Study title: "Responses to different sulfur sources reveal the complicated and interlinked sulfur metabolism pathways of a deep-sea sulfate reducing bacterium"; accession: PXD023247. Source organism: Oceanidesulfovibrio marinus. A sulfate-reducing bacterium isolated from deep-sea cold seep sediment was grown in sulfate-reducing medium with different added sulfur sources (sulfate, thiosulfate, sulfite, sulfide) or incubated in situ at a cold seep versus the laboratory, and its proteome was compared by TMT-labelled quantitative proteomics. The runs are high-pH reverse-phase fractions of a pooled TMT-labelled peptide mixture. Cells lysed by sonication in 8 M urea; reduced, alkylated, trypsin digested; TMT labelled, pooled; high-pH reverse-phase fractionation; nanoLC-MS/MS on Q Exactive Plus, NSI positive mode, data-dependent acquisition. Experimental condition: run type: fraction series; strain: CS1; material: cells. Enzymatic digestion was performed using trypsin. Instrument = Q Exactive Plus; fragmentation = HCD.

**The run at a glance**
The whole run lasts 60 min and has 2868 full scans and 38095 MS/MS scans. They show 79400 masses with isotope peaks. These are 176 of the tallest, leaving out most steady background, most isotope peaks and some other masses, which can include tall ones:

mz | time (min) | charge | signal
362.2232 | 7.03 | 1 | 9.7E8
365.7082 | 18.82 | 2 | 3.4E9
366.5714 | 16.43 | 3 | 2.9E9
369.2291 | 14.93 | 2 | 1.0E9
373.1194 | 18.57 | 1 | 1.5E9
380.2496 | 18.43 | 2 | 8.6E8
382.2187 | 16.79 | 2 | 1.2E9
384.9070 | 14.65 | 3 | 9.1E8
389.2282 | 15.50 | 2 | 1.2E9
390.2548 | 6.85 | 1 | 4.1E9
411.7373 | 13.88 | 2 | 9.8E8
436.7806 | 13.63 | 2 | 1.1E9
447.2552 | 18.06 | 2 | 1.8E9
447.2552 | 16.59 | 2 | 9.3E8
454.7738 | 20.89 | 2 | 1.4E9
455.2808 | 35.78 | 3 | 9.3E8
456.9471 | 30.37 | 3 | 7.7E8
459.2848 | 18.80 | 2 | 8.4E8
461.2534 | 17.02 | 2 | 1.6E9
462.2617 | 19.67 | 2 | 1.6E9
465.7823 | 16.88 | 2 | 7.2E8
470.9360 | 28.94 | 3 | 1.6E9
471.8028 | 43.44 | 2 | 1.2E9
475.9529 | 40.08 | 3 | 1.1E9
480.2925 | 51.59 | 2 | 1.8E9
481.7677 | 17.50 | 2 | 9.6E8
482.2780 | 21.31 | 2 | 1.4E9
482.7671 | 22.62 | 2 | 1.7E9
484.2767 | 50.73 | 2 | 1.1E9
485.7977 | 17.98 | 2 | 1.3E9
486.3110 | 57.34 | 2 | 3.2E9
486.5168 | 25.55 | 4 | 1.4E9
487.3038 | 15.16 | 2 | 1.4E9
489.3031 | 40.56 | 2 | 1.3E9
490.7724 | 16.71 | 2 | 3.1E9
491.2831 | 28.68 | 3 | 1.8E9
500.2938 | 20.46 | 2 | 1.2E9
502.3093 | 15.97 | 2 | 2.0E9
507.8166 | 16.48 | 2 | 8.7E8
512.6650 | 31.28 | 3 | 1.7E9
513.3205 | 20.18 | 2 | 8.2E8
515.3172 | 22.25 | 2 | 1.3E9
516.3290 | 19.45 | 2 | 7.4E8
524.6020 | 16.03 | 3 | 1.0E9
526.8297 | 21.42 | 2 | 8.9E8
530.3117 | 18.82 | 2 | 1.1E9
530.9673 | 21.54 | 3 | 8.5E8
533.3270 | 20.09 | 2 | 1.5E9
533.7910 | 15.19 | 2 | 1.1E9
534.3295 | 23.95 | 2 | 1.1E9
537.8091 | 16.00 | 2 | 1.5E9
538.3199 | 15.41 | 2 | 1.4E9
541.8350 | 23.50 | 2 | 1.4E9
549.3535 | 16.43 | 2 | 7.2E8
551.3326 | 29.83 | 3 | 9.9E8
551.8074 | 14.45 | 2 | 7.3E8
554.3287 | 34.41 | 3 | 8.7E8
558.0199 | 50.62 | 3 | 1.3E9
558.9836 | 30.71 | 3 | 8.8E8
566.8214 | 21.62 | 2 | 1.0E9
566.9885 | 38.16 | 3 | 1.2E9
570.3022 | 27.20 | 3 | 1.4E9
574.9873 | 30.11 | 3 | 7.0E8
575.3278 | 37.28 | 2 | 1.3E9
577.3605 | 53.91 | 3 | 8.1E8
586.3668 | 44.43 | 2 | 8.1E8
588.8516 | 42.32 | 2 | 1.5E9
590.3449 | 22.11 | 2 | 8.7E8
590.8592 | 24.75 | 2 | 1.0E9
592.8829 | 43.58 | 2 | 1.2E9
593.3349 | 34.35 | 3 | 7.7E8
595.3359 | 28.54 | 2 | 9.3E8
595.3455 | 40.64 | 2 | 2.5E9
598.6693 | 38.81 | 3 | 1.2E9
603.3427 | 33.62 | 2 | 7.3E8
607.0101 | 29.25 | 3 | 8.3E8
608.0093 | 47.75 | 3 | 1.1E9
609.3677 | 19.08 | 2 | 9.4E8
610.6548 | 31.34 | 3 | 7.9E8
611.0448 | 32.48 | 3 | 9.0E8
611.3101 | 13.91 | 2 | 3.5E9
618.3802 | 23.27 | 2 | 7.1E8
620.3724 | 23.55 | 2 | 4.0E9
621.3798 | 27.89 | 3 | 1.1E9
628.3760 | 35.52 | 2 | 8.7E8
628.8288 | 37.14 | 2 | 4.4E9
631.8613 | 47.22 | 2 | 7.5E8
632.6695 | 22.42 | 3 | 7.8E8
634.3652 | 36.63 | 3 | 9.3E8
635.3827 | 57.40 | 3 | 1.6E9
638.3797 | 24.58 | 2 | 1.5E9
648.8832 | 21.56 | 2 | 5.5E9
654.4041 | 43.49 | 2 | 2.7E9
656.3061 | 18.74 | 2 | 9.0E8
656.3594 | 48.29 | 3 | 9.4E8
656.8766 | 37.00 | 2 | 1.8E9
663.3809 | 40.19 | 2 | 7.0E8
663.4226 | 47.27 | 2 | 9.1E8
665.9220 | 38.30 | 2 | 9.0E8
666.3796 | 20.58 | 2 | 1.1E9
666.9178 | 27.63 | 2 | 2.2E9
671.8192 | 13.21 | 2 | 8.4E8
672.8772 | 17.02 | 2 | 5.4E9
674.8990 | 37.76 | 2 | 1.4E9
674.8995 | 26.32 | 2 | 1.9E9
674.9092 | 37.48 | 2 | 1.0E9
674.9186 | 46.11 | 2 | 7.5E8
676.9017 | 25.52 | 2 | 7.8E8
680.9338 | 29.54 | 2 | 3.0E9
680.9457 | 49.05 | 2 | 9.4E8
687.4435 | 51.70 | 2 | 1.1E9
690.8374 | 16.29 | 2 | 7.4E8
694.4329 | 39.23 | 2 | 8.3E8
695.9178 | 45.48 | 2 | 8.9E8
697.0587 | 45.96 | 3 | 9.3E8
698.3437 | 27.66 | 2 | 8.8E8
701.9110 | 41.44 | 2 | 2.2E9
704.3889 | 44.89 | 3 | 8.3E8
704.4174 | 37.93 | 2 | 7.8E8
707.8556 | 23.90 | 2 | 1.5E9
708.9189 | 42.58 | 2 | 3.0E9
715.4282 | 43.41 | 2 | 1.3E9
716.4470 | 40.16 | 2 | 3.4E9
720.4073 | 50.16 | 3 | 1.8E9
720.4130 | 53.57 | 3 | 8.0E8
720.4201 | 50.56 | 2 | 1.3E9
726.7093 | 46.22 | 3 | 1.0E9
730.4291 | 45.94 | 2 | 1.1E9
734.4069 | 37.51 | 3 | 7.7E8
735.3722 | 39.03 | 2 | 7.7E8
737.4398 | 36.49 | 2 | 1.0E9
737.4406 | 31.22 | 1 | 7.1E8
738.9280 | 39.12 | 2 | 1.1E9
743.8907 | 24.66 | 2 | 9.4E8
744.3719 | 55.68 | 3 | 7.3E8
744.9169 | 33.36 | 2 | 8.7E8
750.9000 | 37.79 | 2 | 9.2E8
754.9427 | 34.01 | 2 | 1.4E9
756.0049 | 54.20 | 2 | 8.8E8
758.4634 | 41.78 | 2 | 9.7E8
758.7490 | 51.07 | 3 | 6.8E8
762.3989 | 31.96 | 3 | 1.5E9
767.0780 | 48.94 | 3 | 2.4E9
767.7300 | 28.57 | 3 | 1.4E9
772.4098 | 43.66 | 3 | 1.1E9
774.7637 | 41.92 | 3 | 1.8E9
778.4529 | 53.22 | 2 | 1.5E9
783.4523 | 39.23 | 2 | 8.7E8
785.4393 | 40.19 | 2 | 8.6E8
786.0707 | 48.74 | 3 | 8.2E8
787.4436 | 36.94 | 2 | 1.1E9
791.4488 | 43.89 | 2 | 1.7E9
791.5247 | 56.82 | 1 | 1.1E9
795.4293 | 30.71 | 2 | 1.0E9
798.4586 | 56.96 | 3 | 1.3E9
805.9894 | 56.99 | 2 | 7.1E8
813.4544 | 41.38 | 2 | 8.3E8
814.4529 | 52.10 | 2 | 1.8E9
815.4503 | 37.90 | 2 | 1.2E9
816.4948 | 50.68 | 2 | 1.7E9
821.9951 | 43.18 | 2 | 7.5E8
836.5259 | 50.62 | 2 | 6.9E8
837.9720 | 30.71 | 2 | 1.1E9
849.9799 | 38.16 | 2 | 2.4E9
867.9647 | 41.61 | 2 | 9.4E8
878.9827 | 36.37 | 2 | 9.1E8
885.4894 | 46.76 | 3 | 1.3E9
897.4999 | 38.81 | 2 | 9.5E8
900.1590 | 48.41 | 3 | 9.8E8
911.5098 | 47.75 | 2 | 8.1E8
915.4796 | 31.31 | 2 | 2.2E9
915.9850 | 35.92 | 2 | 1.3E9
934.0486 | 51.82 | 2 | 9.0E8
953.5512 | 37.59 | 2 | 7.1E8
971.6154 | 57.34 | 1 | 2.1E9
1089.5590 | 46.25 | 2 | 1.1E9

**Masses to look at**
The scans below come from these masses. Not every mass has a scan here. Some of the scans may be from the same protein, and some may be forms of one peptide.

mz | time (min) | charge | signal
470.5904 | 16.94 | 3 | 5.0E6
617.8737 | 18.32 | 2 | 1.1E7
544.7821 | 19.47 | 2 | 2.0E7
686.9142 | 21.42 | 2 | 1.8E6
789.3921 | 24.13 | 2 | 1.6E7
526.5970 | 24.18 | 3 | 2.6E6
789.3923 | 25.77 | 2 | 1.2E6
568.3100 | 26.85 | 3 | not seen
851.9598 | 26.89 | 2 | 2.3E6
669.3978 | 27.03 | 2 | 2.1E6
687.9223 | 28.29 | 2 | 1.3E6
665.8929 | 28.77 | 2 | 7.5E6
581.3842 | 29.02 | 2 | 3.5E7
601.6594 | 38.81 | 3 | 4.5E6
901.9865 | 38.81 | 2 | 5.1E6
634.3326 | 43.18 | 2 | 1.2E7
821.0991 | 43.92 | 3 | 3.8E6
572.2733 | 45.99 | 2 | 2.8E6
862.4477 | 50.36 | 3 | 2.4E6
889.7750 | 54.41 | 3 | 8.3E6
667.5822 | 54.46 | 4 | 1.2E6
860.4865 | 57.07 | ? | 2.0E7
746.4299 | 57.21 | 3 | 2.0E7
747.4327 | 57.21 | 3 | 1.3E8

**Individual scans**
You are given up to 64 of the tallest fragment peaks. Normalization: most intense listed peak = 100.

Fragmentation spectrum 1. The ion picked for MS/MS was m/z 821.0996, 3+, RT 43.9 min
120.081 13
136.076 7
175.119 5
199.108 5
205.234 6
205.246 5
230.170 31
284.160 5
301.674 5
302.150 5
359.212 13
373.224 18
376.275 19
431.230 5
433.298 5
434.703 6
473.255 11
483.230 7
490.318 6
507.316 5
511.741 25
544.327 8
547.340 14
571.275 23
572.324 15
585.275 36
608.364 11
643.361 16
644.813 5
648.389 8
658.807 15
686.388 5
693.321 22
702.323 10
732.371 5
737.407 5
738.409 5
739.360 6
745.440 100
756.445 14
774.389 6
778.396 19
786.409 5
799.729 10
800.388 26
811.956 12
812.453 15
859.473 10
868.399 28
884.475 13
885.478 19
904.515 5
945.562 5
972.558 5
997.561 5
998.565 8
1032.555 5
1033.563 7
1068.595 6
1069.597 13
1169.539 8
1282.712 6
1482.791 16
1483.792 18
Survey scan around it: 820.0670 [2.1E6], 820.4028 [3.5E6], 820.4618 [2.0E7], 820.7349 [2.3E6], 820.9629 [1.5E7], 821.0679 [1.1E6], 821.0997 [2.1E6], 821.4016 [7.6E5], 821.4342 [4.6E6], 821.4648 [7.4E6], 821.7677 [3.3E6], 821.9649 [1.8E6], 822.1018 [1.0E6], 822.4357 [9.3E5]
Possible peptides:
1. (tmt)-AHADDEPGFFSLTVPTGGGK(tmt) | 0.99
Source protein: CRISPR-associated helicase Cas3 (cas3, A0ABX6NI19)
Peak assignments:
y1: 376.275
y2: 433.298
y3: 490.318
y4: 547.340
y5: 648.389
y6: 745.440
y6(2+): 373.224
y8: 945.562
b5: 739.360
b6: 868.399
b6(2+): 434.703
b7(2+): 483.230
b8(2+): 511.741
b9: 1169.539
b9(2+): 585.275
b10(2+): 658.807
b11(2+): 702.323
b11-H2O(2+): 693.321
b13-H2O(2+): 800.388
PT internal: 199.108
PGF internal: 302.150
imm. F: 120.081
cleaved tag: 230.170

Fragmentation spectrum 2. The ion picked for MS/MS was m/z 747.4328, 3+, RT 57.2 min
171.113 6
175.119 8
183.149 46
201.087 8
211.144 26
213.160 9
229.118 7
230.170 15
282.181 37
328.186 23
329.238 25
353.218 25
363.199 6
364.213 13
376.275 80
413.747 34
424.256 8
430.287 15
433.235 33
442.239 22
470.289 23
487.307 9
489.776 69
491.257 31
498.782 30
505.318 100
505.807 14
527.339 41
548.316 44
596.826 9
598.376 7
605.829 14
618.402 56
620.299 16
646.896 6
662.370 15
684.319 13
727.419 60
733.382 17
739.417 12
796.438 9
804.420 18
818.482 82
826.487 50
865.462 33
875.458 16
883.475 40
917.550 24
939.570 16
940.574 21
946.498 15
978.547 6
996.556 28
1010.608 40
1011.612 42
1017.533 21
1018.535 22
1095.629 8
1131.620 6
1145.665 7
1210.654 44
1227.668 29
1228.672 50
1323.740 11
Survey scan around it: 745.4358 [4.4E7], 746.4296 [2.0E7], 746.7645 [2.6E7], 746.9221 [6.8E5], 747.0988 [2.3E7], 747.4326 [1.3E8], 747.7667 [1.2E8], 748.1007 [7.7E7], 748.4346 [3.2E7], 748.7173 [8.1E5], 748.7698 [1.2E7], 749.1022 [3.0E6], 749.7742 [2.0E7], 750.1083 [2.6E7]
Possible peptides:
1. (tmt)-SLPAEVLAPIAAAALEGATSR at M+3 | 0.99
Source protein: Glycosyltransferase family 9 protein (E8L03_04190, A0ABX6NEZ8)
Peak assignments:
y1: 175.119
y3: 363.199
y5: 491.257
y6: 620.299
y7: 733.382
y8: 804.420
y9: 875.458
y10: 946.498
y11: 1017.533
y13: 1227.668
b2: 430.287
b3: 527.339
b4: 598.376
b5: 727.419
b6: 826.487
b7: 939.570
b8: 1010.608
y13-NH3(2+): 605.829
LPA internal: 282.181
APIA internal: 353.218
PIAAA internal: 424.256
cleaved tag: 230.170
b7 iso1: 940.574
b8 iso1: 1011.612
y11 iso1: 1018.535
y13 iso1: 1228.672

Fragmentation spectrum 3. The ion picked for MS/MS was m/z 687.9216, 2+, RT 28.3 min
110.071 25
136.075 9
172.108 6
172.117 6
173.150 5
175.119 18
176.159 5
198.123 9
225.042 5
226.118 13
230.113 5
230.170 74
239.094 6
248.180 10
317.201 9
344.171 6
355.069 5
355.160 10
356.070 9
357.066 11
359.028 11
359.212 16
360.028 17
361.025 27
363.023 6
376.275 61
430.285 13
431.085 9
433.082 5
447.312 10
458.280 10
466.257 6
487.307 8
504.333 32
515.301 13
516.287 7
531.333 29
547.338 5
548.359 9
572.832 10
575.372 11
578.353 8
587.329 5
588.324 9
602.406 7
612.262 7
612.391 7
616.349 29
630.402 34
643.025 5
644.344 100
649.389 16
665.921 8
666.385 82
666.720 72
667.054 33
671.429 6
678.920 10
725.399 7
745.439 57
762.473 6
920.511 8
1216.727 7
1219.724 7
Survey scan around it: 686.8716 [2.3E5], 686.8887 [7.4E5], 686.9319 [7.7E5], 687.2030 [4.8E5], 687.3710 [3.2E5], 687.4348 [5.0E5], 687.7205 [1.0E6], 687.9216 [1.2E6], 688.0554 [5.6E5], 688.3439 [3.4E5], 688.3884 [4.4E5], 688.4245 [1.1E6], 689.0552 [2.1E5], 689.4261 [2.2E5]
Against scan 1, the neutral mass is about 1086.45 Da lighter. The peaks in common include scan 1's y1, y4 and y6.
Possible peptides:
1. (tmt)-SLTVPTGGGK(tmt) | 0.99
Source protein: CRISPR-associated helicase Cas3 (cas3, A0ABX6NI19)
Peak assignments:
y1: 376.275
y4: 547.338
y6: 745.439
b1: 317.201
b2: 430.285
b3: 531.333
b4: 630.402
b4-H2O: 612.391
a4: 602.406
precursor-H2O(2+): 678.920
cleaved tag: 230.170

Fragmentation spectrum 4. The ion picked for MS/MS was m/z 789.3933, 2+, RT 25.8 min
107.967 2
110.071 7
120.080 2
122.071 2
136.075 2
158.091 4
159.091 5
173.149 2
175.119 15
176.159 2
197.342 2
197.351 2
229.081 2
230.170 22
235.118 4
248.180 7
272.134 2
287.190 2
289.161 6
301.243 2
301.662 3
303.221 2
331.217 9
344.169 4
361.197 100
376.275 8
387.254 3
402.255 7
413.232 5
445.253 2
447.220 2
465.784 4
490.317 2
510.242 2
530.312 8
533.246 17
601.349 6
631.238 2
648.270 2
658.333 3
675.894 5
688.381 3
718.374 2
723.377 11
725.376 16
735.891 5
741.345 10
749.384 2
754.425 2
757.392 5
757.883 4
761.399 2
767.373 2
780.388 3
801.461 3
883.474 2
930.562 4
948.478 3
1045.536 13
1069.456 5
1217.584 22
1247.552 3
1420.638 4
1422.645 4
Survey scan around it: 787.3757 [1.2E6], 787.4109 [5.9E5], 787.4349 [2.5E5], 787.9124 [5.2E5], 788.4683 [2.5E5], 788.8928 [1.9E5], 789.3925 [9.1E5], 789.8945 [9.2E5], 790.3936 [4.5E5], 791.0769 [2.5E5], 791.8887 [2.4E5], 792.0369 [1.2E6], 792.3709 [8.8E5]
Possible peptides:
1. (tmt)-TAQASLEN(deam)GDWR | 0.99
Source protein: Hydroxyacid dehydrogenase (E8L03_11145, A0ABX6NIK8)
Peak assignments:
y1: 175.119
y2: 361.197
y4: 533.246
y5: 648.270
y11: 1247.552
b1: 331.217
b2: 402.255
b3: 530.312
b4: 601.349
b5: 688.381
b6: 801.461
b8: 1045.536
b10: 1217.584
y1-NH3: 158.091
y2-NH3: 344.169
a1: 303.221
precursor-H2O(2+): 780.388
imm. W: 159.091
cleaved tag: 230.170

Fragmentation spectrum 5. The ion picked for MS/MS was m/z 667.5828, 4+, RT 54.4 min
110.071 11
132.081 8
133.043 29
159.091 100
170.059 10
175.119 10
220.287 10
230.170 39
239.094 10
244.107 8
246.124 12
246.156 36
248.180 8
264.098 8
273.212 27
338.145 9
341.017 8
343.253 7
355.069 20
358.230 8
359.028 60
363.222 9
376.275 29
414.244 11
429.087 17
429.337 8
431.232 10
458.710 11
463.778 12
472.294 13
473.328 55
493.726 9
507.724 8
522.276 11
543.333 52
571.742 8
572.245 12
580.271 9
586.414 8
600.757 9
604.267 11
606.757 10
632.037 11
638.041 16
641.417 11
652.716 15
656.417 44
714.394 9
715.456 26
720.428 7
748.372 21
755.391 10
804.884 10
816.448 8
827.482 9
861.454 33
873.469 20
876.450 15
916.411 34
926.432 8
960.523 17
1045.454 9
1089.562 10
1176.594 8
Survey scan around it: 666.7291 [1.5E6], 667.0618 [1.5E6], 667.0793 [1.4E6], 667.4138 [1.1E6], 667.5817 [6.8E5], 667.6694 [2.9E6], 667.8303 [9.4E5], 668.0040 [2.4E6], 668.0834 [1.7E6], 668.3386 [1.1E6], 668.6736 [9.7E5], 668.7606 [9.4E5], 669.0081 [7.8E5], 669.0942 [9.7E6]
Possible peptides:
1. (tmt)-IEALC(cam)GWLAEHLEPSQENDAR | 0.99
Source protein: Glycine--tRNA ligase beta subunit (glyS, A0A6M4X901)
Peak assignments:
y1: 175.119
y2: 246.156
y5: 604.267
y8: 916.411
y8(2+): 458.710
y9: 1045.454
y14(2+): 804.884
y16(2+): 926.432
b1: 343.253
b2: 472.294
b3: 543.333
b4: 656.417
b5: 816.448
b6: 873.469
b11(2+): 755.391
b13(2+): 876.450
AEH internal: 338.145
imm. H: 110.071
imm. C(cam): 133.043
imm. W: 159.091
cleaved tag: 230.170

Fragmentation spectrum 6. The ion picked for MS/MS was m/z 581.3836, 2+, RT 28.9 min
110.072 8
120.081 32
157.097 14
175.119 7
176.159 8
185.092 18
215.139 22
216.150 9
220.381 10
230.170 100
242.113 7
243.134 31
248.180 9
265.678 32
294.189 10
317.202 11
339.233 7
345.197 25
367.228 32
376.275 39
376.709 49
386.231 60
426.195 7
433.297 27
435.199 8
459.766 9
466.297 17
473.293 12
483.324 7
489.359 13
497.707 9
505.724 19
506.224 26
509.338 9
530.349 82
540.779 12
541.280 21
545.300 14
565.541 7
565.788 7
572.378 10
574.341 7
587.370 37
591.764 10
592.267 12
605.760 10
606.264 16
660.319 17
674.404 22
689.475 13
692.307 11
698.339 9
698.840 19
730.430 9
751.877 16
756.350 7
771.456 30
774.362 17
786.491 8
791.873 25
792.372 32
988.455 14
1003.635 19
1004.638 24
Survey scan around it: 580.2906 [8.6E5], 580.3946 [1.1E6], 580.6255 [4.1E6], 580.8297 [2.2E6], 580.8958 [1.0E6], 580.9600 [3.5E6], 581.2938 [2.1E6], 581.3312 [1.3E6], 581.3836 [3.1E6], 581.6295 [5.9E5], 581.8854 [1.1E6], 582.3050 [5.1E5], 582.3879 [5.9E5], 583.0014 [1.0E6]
Possible peptides:
1. (tmt)-SGVTVLK(tmt) | 0.90
Source protein: Multidrug efflux RND transporter permease subunit (E8L03_16125, A0ABX6NIG8)
Peak assignments:
y1: 376.275
y2: 489.359
y4: 689.475
b1: 317.202
b3: 473.293
b4: 574.341
b6: 786.491
precursor-H2O(2+): 572.378
cleaved tag: 230.170

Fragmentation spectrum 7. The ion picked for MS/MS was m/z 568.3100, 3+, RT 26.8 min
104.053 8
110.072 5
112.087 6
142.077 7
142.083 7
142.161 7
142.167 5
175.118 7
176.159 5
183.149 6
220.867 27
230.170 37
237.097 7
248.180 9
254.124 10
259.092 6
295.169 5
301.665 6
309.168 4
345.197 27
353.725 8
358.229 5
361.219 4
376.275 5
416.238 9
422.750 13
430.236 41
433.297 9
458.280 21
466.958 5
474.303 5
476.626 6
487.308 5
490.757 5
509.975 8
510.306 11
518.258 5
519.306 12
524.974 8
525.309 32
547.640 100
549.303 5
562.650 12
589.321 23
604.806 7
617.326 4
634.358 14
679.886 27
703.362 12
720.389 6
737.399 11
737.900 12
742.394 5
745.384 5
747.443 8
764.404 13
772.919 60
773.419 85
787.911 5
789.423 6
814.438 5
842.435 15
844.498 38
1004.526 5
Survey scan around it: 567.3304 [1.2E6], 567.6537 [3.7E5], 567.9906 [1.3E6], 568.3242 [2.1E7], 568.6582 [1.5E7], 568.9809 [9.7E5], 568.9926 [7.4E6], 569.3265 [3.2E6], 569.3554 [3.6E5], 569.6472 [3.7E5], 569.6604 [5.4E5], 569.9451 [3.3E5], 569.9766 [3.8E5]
Possible peptides:
1. (tmt)-QC(cam)VQQDAAVIVSR | 0.90
Source protein: Fis family transcriptional regulator (DQK91_19200, A0A6P1ZC26)
Peak assignments:
y1: 175.118
y3: 361.219
y4: 474.303
b1: 358.229
b2: 518.258
b3: 617.326
b4: 745.384
imm. R-NH3: 112.087
cleaved tag: 230.170
Probably mixed in: (tmt)-DLMNRPLK(tmt)EE, charge 3, m/z 568.32; its peaks: b2 458.280, b3 589.321, y3 634.358, b4 703.362, y4 747.443, y5 844.498

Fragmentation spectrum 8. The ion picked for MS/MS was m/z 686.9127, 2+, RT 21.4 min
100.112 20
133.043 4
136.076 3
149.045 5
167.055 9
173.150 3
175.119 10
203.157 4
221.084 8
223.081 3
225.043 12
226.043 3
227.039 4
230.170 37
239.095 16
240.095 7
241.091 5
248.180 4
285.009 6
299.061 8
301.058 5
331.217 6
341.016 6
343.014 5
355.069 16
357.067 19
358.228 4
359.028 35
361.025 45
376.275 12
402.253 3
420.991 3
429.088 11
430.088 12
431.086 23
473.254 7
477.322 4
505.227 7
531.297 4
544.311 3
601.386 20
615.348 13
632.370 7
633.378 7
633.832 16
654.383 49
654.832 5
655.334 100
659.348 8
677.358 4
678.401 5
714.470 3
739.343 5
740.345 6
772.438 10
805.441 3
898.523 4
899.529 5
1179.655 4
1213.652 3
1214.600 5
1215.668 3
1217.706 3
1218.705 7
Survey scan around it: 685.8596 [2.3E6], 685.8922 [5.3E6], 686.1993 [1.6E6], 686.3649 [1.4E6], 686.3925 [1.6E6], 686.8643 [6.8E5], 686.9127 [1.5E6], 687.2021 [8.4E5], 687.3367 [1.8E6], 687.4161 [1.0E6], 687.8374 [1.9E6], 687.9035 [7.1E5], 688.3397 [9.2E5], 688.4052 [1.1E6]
Possible peptides:
1. (tmt)-TAEQLPQK(tmt) | 0.80
Source protein: CRISPR-associated helicase Cas3 (cas3, A0ABX6NI19), if the peptide is right
Peak assignments:
y1: 376.275
y3: 601.386
y4: 714.470
b1: 331.217
b2: 402.253
b3: 531.297
b5: 772.438
precursor-NH3(2+): 678.401
cleaved tag: 230.170

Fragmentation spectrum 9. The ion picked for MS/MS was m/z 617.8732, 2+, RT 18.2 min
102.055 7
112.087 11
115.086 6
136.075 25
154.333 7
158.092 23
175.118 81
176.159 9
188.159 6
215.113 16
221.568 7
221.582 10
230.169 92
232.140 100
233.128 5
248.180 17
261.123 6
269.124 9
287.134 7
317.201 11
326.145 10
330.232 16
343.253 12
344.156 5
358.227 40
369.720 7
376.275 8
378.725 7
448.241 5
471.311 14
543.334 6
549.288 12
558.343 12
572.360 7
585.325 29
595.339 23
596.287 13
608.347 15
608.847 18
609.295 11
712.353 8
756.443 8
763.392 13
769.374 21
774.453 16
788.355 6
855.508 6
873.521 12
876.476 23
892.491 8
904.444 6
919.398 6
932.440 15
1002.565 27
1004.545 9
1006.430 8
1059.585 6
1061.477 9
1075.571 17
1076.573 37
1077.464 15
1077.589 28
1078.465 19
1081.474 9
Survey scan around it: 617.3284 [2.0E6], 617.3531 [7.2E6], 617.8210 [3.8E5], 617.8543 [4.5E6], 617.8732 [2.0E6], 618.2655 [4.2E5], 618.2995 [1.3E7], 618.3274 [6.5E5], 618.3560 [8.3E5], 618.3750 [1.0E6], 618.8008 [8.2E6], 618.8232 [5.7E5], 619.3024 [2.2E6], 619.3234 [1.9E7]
Possible peptides: no reliable match
Seems to contain ions of: (tmt)-QLTTTVEGR, charge 2, m/z 617.35; its peaks: y1 175.118, y2 232.140, b2 471.311, b3 572.360, y7 763.392, b5 774.453, b6 873.521, y8 876.476, b7 1002.565, b8 1059.585

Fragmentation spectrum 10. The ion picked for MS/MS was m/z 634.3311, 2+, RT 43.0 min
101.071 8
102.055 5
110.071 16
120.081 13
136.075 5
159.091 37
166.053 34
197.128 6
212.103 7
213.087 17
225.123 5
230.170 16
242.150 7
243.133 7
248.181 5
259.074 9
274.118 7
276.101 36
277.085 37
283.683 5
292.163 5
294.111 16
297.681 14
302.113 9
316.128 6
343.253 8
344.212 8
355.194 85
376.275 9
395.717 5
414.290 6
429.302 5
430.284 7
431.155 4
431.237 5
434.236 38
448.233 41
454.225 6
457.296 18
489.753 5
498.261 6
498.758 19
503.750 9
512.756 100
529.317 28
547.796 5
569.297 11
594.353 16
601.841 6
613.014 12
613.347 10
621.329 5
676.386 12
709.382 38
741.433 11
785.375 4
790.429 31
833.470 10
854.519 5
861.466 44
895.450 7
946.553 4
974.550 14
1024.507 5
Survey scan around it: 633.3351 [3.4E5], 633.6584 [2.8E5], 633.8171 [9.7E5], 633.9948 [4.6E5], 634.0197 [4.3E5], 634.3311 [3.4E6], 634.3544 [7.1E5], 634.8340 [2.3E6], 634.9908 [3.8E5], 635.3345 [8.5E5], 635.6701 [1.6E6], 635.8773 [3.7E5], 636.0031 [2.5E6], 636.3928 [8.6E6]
Possible peptides:
1. (tmt)-IADFNALQM(ox) | 0.99
Source protein: Glycine--tRNA ligase beta subunit (glyS, A0A6M4X901)
Peak assignments:
y1: 166.053
y2: 294.111
b1: 343.253
b2: 414.290
b3: 529.317
b4: 676.386
b5: 790.429
b6: 861.466
b7: 974.550
y1-CH4SO: 102.055
y2-H2O: 276.101
y2-NH3: 277.085
a6: 833.470
a7: 946.553
imm. Q: 101.071
imm. F: 120.081
cleaved tag: 230.170

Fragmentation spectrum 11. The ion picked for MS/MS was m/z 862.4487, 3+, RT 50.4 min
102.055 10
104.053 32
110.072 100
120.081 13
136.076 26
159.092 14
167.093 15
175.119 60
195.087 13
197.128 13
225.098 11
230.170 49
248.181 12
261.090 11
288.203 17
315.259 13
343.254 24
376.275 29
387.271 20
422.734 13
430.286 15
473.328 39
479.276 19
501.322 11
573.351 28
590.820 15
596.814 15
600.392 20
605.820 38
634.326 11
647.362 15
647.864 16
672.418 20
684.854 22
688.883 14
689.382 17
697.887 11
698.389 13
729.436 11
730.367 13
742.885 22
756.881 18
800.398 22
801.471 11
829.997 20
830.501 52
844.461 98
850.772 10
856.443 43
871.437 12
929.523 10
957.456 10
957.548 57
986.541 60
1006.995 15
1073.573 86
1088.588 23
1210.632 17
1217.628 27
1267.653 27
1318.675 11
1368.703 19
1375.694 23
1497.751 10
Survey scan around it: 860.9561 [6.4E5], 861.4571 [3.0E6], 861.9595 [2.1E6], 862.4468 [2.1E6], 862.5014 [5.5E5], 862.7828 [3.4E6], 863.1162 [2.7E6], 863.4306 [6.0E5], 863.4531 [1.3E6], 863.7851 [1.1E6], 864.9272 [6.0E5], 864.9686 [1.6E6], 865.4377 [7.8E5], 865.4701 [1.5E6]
Possible peptides:
1. (tmt)-IGTVEDLMETGHSGQEVWVIR | 0.99
Source protein: Ribosome maturation factor RimM (rimM, A0ABX6NG59)
Peak assignments:
y1: 175.119
y2: 288.203
y3: 387.271
y4: 573.351
y5: 672.418
y7: 929.523
y8: 986.541
y9: 1073.573
y10: 1210.632
y10(2+): 605.820
y11: 1267.653
y11(2+): 634.326
y12: 1368.703
y12(2+): 684.854
y13: 1497.751
y15(2+): 871.437
b1: 343.254
b3: 501.322
b4: 600.392
b5: 729.436
b6: 844.461
b7: 957.548
b8: 1088.588
b9: 1217.628
b10: 1318.675
b11: 1375.694
b12(2+): 756.881
b13(2+): 800.398
b16(2+): 957.456
b17(2+): 1006.995
y10-H2O(2+): 596.814
a1: 315.259
a3: 473.328
precursor-H2O(3+): 856.443
GH-CO internal: 167.093
GH internal: 195.087
HS internal: 225.098
ME internal: 261.090
imm. E: 102.055
imm. M: 104.053
imm. H: 110.072
imm. W: 159.092
cleaved tag: 230.170

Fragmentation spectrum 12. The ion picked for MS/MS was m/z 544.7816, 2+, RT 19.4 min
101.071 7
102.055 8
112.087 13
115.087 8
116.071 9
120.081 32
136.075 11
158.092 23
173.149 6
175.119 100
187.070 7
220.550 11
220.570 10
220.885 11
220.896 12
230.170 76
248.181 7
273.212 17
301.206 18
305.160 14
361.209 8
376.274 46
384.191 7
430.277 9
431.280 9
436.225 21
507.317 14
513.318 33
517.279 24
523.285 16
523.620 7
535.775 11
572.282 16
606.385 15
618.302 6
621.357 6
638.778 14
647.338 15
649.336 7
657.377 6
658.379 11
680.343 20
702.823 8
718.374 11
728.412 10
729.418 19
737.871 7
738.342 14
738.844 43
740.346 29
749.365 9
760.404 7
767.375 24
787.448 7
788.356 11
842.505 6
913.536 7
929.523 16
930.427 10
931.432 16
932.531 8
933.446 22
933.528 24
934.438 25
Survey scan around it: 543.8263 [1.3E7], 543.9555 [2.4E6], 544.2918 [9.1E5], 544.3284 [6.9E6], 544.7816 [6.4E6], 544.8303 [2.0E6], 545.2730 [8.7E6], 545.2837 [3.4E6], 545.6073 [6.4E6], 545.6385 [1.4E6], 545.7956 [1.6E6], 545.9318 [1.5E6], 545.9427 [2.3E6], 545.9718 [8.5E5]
Possible peptides:
1. (tmt)-ASEYSFR | 0.99
Source protein: CRISPR-associated helicase Cas3 (cas3, A0ABX6NI19)
Peak assignments:
y1: 175.119
y4: 572.282
y6: 788.356
b1: 301.206
b3: 517.279
b4: 680.343
b5: 767.375
y1-NH3: 158.092
y2-NH3: 305.160
b5-H2O: 749.365
a1: 273.212
precursor-H2O(2+): 535.775
imm. E: 102.055
imm. R-NH3: 112.087
imm. F: 120.081
imm. Y: 136.075
cleaved tag: 230.170

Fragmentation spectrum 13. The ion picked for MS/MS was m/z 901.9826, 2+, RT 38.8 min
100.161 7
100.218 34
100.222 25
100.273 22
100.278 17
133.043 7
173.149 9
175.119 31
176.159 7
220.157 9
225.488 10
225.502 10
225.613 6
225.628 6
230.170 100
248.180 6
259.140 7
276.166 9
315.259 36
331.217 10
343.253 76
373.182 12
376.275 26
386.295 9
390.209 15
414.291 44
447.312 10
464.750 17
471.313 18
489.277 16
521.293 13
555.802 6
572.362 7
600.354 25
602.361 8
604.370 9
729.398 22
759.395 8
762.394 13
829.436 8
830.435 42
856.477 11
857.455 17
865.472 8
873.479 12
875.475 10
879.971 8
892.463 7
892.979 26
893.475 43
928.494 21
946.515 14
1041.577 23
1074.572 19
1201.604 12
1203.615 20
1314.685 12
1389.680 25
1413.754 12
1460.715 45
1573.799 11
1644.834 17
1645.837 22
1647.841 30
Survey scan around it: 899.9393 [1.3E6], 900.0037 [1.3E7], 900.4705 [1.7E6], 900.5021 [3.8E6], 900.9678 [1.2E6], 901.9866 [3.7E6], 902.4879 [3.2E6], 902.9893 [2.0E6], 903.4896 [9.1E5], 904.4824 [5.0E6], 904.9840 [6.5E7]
Possible peptides:
1. (tmt)-LAGEEQALC(cam)IVNTR | 0.99
Source protein: CRISPR-associated helicase Cas3 (cas3, A0ABX6NI19)
Peak assignments:
y1: 175.119
y2: 276.166
y3: 390.209
y4: 489.277
y5: 602.361
y6: 762.394
y7: 875.475
y8: 946.515
y9: 1074.572
y10: 1203.615
y12: 1389.680
y13: 1460.715
b1: 343.253
b2: 414.291
b3: 471.313
b4: 600.354
b5: 729.398
b6: 857.455
b7: 928.494
b8: 1041.577
b9: 1201.604
b10: 1314.685
b11: 1413.754
y2-NH3: 259.140
y3-NH3: 373.182
y8-H2O(2+): 464.750
a1: 315.259
a2: 386.295
a4: 572.362
precursor-H2O(2+): 892.979
precursor-NH3(2+): 893.475
imm. C(cam): 133.043
cleaved tag: 230.170

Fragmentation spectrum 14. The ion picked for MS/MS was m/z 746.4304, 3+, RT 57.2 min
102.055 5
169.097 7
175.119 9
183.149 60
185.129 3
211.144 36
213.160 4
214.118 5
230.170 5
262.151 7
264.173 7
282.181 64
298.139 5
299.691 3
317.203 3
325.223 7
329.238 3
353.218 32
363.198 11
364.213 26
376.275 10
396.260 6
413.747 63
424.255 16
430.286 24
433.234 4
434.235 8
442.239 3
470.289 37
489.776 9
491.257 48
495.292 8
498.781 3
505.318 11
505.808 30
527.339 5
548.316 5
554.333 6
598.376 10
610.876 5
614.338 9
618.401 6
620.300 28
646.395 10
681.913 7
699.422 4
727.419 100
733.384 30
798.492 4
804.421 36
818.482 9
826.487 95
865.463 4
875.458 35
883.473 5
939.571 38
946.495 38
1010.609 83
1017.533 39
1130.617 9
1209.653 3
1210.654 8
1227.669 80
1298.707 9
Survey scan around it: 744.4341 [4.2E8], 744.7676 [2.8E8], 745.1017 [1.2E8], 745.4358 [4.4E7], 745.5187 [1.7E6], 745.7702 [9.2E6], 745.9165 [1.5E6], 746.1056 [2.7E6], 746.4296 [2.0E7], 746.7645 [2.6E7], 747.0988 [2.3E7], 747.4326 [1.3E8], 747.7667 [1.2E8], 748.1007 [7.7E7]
Possible peptides:
1. (tmt)-SLPAEVLAPIAAAALEGATSR | 0.99
Source protein: Glycosyltransferase family 9 protein (E8L03_04190, A0ABX6NEZ8)
Peak assignments:
y1: 175.119
y2: 262.151
y3: 363.198
y4: 434.235
y5: 491.257
y6: 620.300
y7: 733.384
y8: 804.421
y9: 875.458
y10: 946.495
y11: 1017.533
y12: 1130.617
y13: 1227.669
y13(2+): 614.338
y14: 1298.707
b1: 317.203
b2: 430.286
b3: 527.339
b4: 598.376
b5: 727.419
b6: 826.487
b7: 939.571
b8: 1010.609
y13-H2O: 1209.653
y13-NH3: 1210.654
a5: 699.422
a6: 798.492
PA internal: 169.097
LP-CO internal: 183.149
LA internal: 185.129
LP internal: 211.144
VL internal: 213.160
AAA internal: 214.118
LPA internal: 282.181
PAE internal: 298.139
APIA internal: 353.218
PIAAA internal: 424.255
PIAAAA internal: 495.292
imm. E: 102.055
cleaved tag: 230.170

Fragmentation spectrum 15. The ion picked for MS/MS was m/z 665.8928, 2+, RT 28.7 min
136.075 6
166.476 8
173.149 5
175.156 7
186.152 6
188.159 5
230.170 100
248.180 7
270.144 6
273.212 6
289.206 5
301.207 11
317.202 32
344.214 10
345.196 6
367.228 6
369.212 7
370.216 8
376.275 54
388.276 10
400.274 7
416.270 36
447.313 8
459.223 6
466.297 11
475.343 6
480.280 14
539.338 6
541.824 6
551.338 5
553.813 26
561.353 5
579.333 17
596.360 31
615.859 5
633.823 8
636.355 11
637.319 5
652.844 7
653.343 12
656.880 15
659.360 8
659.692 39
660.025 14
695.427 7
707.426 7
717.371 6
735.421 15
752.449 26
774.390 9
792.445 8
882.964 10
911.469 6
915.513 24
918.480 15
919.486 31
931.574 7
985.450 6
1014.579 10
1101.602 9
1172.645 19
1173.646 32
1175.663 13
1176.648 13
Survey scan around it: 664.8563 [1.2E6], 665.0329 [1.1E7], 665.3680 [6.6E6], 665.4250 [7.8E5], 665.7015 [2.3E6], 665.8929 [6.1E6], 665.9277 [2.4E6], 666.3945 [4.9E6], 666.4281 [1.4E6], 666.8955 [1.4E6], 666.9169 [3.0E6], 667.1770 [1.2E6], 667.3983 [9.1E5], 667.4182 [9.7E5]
Possible peptides:
1. (tmt)-SVYGVGYK(tmt) | 0.99
Source protein: Response regulator (E8L03_08795, A0ABX6NFE6)
Peak assignments:
y1: 376.275
y2: 539.338
y3: 596.360
y4: 695.427
y5: 752.449
y6: 915.513
y7: 1014.579
b1: 317.202
b2: 416.270
b3: 579.333
b4: 636.355
b5: 735.421
b6: 792.445
a1: 289.206
a2: 388.276
a3: 551.338
a5: 707.426
precursor-H2O(2+): 656.880
imm. Y: 136.075
cleaved tag: 230.170

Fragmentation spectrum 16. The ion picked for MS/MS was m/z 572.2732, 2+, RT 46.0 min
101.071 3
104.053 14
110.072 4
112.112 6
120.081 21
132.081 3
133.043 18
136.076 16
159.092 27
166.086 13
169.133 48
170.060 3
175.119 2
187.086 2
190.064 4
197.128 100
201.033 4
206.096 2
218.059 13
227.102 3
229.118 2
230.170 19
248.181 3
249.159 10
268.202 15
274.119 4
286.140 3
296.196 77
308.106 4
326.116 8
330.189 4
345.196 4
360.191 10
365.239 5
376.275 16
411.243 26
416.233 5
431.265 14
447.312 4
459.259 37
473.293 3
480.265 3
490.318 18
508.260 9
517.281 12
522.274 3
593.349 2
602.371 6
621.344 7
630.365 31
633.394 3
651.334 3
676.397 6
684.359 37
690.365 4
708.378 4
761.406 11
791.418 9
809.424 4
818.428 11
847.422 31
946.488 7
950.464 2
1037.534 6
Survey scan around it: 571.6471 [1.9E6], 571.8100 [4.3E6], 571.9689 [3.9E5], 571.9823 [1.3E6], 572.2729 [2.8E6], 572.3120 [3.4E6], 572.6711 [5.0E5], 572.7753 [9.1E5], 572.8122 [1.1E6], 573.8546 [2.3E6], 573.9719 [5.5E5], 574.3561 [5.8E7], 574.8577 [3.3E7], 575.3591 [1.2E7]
Possible peptides:
1. (tmt)-ADTLMGC(cam)F | 0.75
Source protein: Glycine--tRNA ligase beta subunit (glyS, A0A6M4X901), if the peptide is right
Peak assignments:
y1: 166.086
y2: 326.116
b2: 416.233
b3: 517.281
b4: 630.365
b5: 761.406
b6: 818.428
y2-H2O: 308.106
a4: 602.371
imm. M: 104.053
imm. F: 120.081
imm. C(cam): 133.043
cleaved tag: 230.170

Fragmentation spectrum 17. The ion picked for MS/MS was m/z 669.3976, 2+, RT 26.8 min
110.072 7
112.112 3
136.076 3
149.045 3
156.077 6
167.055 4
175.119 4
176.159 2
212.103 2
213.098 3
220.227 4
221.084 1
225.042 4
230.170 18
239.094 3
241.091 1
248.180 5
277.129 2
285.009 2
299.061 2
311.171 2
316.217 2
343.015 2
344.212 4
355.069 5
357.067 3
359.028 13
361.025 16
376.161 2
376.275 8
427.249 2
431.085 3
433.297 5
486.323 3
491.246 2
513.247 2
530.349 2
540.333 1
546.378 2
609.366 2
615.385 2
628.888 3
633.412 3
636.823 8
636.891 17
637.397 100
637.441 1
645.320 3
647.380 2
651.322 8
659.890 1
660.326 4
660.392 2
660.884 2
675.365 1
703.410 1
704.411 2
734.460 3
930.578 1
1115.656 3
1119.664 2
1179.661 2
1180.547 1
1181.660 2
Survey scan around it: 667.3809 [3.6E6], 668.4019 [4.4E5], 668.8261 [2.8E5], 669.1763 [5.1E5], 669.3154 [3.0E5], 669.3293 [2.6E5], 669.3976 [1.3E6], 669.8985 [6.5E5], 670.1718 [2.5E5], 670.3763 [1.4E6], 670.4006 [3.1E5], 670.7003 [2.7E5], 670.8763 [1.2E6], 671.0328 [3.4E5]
Possible peptides:
1. (tmt)-NM(ox)ITSLGK(tmt) | 0.90
Source protein: CDP-diacylglycerol--glycerol-3-phosphate 3-phosphatidyltransferase (pgsA, A0A6P1ZJZ5)
Peak assignments:
y1: 376.275
y2: 433.297
y3: 546.378
y4: 633.412
y5: 734.460
b1: 344.212
b2: 491.246
y7-CH4SO: 930.578
b2-CH4SO: 427.249
b3-CH4SO: 540.333
a1: 316.217
precursor-CH4SO(2+): 637.397
precursor-H2O(2+): 660.392
precursor-NH3(2+): 660.884
cleaved tag: 230.170

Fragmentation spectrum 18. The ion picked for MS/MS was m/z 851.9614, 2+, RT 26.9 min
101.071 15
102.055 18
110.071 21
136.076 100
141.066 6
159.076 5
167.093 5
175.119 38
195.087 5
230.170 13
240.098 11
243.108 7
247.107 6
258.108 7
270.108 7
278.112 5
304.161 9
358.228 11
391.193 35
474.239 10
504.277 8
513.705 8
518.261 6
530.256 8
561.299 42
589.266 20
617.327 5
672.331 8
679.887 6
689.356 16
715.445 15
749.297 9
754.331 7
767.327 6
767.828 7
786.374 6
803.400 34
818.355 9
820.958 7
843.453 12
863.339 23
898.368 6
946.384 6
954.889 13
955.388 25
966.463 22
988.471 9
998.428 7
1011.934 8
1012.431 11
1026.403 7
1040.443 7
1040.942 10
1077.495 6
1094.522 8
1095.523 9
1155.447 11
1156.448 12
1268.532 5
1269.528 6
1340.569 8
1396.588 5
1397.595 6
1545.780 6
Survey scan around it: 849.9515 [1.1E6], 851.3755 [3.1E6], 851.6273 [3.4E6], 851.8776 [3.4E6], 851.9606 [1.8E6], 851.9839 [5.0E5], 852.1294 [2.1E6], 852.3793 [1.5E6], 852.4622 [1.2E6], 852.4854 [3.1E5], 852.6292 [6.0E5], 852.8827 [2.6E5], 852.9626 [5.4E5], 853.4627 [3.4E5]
Same neutral mass as scan 7, at another charge and at about the same time. Shared peaks include scan 7's b1, b2, b3 and y1.
Possible peptides:
1. (tmt)-QC(cam)VQQDAAVIVSR | 0.90
Source protein: Fis family transcriptional regulator (DQK91_19200, A0A6P1ZC26)
Peak assignments:
y1: 175.119
y7: 715.445
b1: 358.228
b2: 518.261
b3: 617.327
b6: 988.471
precursor-NH3(2+): 843.453
imm. Q: 101.071
cleaved tag: 230.170

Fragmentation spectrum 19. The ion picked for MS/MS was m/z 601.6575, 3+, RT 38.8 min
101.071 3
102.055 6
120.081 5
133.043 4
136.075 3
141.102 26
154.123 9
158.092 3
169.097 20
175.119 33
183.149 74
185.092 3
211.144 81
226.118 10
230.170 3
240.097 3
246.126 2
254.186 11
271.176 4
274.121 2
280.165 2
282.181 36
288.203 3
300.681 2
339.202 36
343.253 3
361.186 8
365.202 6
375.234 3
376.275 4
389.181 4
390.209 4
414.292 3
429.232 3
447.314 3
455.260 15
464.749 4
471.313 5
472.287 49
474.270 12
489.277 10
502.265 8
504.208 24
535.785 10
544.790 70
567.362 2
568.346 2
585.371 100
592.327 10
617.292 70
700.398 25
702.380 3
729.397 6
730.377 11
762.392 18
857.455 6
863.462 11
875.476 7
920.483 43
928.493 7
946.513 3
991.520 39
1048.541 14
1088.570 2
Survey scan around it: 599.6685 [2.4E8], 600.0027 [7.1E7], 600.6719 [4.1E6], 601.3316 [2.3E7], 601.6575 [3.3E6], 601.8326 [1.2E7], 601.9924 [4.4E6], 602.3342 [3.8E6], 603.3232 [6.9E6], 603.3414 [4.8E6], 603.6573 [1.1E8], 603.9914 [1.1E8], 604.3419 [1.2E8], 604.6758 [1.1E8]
The same neutral mass as scan 13, at another charge and at about the same time. The peaks in common include that scan's b6, b7, y1, y3, y4, y6, y7 and y8.
Possible peptides:
1. (tmt)-LAGEEQALC(cam)IVNTR | 0.90
Source protein: CRISPR-associated helicase Cas3 (cas3, A0ABX6NI19)
Peak assignments:
y1: 175.119
y3: 390.209
y4: 489.277
y6: 762.392
y7: 875.476
y8: 946.513
b1: 343.253
b2: 414.292
b3: 471.313
b5: 729.397
b6: 857.455
b7: 928.493
y1-NH3: 158.092
y7-H2O(2+): 429.232
imm. Q: 101.071
imm. E: 102.055
imm. C(cam): 133.043
cleaved tag: 230.170

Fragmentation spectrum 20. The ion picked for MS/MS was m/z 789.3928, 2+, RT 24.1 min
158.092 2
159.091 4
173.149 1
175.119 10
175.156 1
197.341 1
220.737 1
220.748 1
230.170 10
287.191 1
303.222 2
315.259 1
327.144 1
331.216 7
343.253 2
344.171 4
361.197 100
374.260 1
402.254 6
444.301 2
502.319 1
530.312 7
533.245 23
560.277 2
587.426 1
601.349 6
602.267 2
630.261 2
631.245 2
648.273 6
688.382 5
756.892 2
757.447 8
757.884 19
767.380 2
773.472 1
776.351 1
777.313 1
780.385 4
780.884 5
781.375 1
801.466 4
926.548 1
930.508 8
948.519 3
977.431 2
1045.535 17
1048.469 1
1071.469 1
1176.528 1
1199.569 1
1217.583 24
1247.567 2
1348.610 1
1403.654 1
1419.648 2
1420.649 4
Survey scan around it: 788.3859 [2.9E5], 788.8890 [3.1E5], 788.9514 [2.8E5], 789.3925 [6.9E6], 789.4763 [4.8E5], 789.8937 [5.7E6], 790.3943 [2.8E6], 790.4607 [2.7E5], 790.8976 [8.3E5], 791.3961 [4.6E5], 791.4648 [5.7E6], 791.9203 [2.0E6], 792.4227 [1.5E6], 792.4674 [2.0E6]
The same precursor as scan 4, but 2 min earlier. The peaks in common include that scan's b6, b8, b10, y1, y2, y4, y5 and y11.
Possible peptides:
1. (tmt)-TAQASLEN(deam)GDWR | 0.99
Source protein: Hydroxyacid dehydrogenase (E8L03_11145, A0ABX6NIK8)
Peak assignments:
y1: 175.119
y2: 361.197
y4: 533.245
y5: 648.273
y6: 777.313
y8: 977.431
y9: 1048.469
y10: 1176.528
y11: 1247.567
b1: 331.216
b2: 402.254
b3: 530.312
b4: 601.349
b5: 688.382
b6: 801.466
b7: 930.508
b8: 1045.535
b10: 1217.583
b11: 1403.654
y1-NH3: 158.092
y2-NH3: 344.171
y5-H2O: 630.261
y5-NH3: 631.245
b10-H2O: 1199.569
a1: 303.222
a2: 374.260
a3: 502.319
a6: 773.472
precursor-H2O(2+): 780.385
precursor-NH3(2+): 780.884
imm. W: 159.091
cleaved tag: 230.170

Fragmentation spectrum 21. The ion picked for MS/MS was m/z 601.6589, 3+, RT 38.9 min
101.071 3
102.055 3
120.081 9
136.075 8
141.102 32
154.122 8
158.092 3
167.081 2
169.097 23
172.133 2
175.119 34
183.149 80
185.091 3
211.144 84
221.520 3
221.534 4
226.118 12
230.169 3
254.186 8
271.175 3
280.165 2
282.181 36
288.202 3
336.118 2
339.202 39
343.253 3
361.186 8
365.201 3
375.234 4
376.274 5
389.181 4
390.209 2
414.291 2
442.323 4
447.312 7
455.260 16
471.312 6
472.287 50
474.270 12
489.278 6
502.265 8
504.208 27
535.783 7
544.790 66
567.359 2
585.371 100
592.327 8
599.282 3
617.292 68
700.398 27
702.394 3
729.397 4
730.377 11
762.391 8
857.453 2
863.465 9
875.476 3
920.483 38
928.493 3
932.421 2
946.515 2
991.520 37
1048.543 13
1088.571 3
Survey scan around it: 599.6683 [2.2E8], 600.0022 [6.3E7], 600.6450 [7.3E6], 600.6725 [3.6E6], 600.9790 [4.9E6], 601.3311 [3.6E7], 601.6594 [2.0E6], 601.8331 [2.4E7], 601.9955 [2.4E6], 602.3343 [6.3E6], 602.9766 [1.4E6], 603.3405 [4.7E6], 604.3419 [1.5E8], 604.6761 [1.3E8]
Same precursor as scan 19 and at about the same time. Recurring here: that scan's b6, b7, y1, y3, y4, y6, y7 and y8.
Possible peptides:
1. (tmt)-LAGEEQALC(cam)IVNTR | 0.90
Source protein: CRISPR-associated helicase Cas3 (cas3, A0ABX6NI19)
Peak assignments:
y1: 175.119
y3: 390.209
y4: 489.278
y6: 762.391
y7: 875.476
y8: 946.515
b1: 343.253
b2: 414.291
b3: 471.312
b5: 729.397
b6: 857.453
b7: 928.493
y1-NH3: 158.092
imm. Q: 101.071
imm. E: 102.055
cleaved tag: 230.169

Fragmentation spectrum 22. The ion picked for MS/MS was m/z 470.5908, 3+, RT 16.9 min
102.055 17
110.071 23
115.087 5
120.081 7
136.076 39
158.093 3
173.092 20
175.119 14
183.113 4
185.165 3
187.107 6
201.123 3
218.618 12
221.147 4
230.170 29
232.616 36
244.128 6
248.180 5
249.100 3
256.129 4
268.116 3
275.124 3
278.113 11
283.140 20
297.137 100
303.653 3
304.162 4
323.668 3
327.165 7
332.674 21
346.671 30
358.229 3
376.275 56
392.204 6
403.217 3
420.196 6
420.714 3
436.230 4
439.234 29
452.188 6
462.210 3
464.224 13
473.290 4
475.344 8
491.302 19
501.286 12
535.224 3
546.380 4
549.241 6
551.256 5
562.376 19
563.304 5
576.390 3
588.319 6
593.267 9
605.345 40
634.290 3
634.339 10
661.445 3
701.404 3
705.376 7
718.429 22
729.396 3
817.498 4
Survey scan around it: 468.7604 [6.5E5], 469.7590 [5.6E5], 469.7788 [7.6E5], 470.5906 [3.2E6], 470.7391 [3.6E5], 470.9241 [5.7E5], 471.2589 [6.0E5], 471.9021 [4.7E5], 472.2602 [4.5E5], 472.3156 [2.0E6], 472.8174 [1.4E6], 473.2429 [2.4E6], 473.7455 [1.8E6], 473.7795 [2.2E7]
Possible peptides:
1. (tmt)-C(cam)RVTLSASMR | 0.40
Source protein: Glycine--tRNA ligase beta subunit (glyS, A0A6M4X901), if the peptide is right
Peak assignments:
y1: 175.119
y4: 464.224
y4(2+): 232.616
y5: 551.256
y6(2+): 332.674
y1-NH3: 158.093
y6-H2O(2+): 323.668
precursor(2+): 705.376
cleaved tag: 230.170

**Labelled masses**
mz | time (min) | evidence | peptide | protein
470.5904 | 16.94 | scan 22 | (tmt)-C(cam)RVTLSASMR (only a guess) | glyS, if the peptide is right
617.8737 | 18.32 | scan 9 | no label | -
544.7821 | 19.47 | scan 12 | (tmt)-ASEYSFR | cas3
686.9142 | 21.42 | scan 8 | (tmt)-TAEQLPQK(tmt) (uncertain) | cas3, if the peptide is right
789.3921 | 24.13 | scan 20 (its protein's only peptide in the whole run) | (tmt)-TAQASLEN(deam)GDWR | Hydroxyacid dehydrogenase (A0ABX6NIK8) (rests on one peptide)
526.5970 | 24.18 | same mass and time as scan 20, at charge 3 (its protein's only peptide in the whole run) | (tmt)-TAQASLEN(deam)GDWR | Hydroxyacid dehydrogenase (A0ABX6NIK8) (rests on one peptide)
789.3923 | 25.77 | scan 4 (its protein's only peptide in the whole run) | (tmt)-TAQASLEN(deam)GDWR | Hydroxyacid dehydrogenase (A0ABX6NIK8) (rests on one peptide)
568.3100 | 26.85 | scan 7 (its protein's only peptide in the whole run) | (tmt)-QC(cam)VQQDAAVIVSR | Fis family transcriptional regulator (A0A6P1ZC26) (rests on one peptide)
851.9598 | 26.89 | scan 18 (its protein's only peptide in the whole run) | (tmt)-QC(cam)VQQDAAVIVSR | Fis family transcriptional regulator (A0A6P1ZC26) (rests on one peptide)
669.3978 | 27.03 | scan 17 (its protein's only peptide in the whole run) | (tmt)-NM(ox)ITSLGK(tmt) | pgsA (rests on one peptide)
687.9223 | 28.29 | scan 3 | (tmt)-SLTVPTGGGK(tmt) | cas3
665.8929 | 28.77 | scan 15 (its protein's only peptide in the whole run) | (tmt)-SVYGVGYK(tmt) | Response regulator (A0ABX6NFE6) (rests on one peptide)
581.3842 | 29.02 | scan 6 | (tmt)-SGVTVLK(tmt) | Multidrug efflux RND transporter permease subunit (A0ABX6NIG8)
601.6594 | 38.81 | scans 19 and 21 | (tmt)-LAGEEQALC(cam)IVNTR | cas3
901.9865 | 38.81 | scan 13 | (tmt)-LAGEEQALC(cam)IVNTR | cas3
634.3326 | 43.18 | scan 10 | (tmt)-IADFNALQM(ox) | glyS
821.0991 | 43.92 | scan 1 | (tmt)-AHADDEPGFFSLTVPTGGGK(tmt) | cas3
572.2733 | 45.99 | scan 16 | (tmt)-ADTLMGC(cam)F (uncertain) | glyS, if the peptide is right
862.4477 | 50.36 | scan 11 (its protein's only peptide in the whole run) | (tmt)-IGTVEDLMETGHSGQEVWVIR | rimM (rests on one peptide)
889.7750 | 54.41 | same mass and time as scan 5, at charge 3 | (tmt)-IEALC(cam)GWLAEHLEPSQENDAR | glyS
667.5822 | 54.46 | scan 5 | (tmt)-IEALC(cam)GWLAEHLEPSQENDAR | glyS
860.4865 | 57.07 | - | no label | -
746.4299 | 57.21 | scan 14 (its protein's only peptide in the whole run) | (tmt)-SLPAEVLAPIAAAALEGATSR | Glycosyltransferase family 9 protein (A0ABX6NEZ8) (rests on one peptide)
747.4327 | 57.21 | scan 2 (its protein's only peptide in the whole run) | (tmt)-SLPAEVLAPIAAAALEGATSR at M+3 | Glycosyltransferase family 9 protein (A0ABX6NEZ8) (rests on one peptide)

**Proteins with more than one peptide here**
- Scans 1, 3, 12, 13, 19 and 21: 4 peptides of CRISPR-associated helicase Cas3 (cas3, A0ABX6NI19). These scans cover residues 232-251, 452-465 and 633-639 of its 737 residues. Scan 8 may belong here too.
- Scans 5 and 10: 2 peptides of Glycine--tRNA ligase beta subunit (glyS, A0A6M4X901). These scans cover residues 365-385 and 685-693 of its 693 residues. Scans 16 and 22 may belong here too.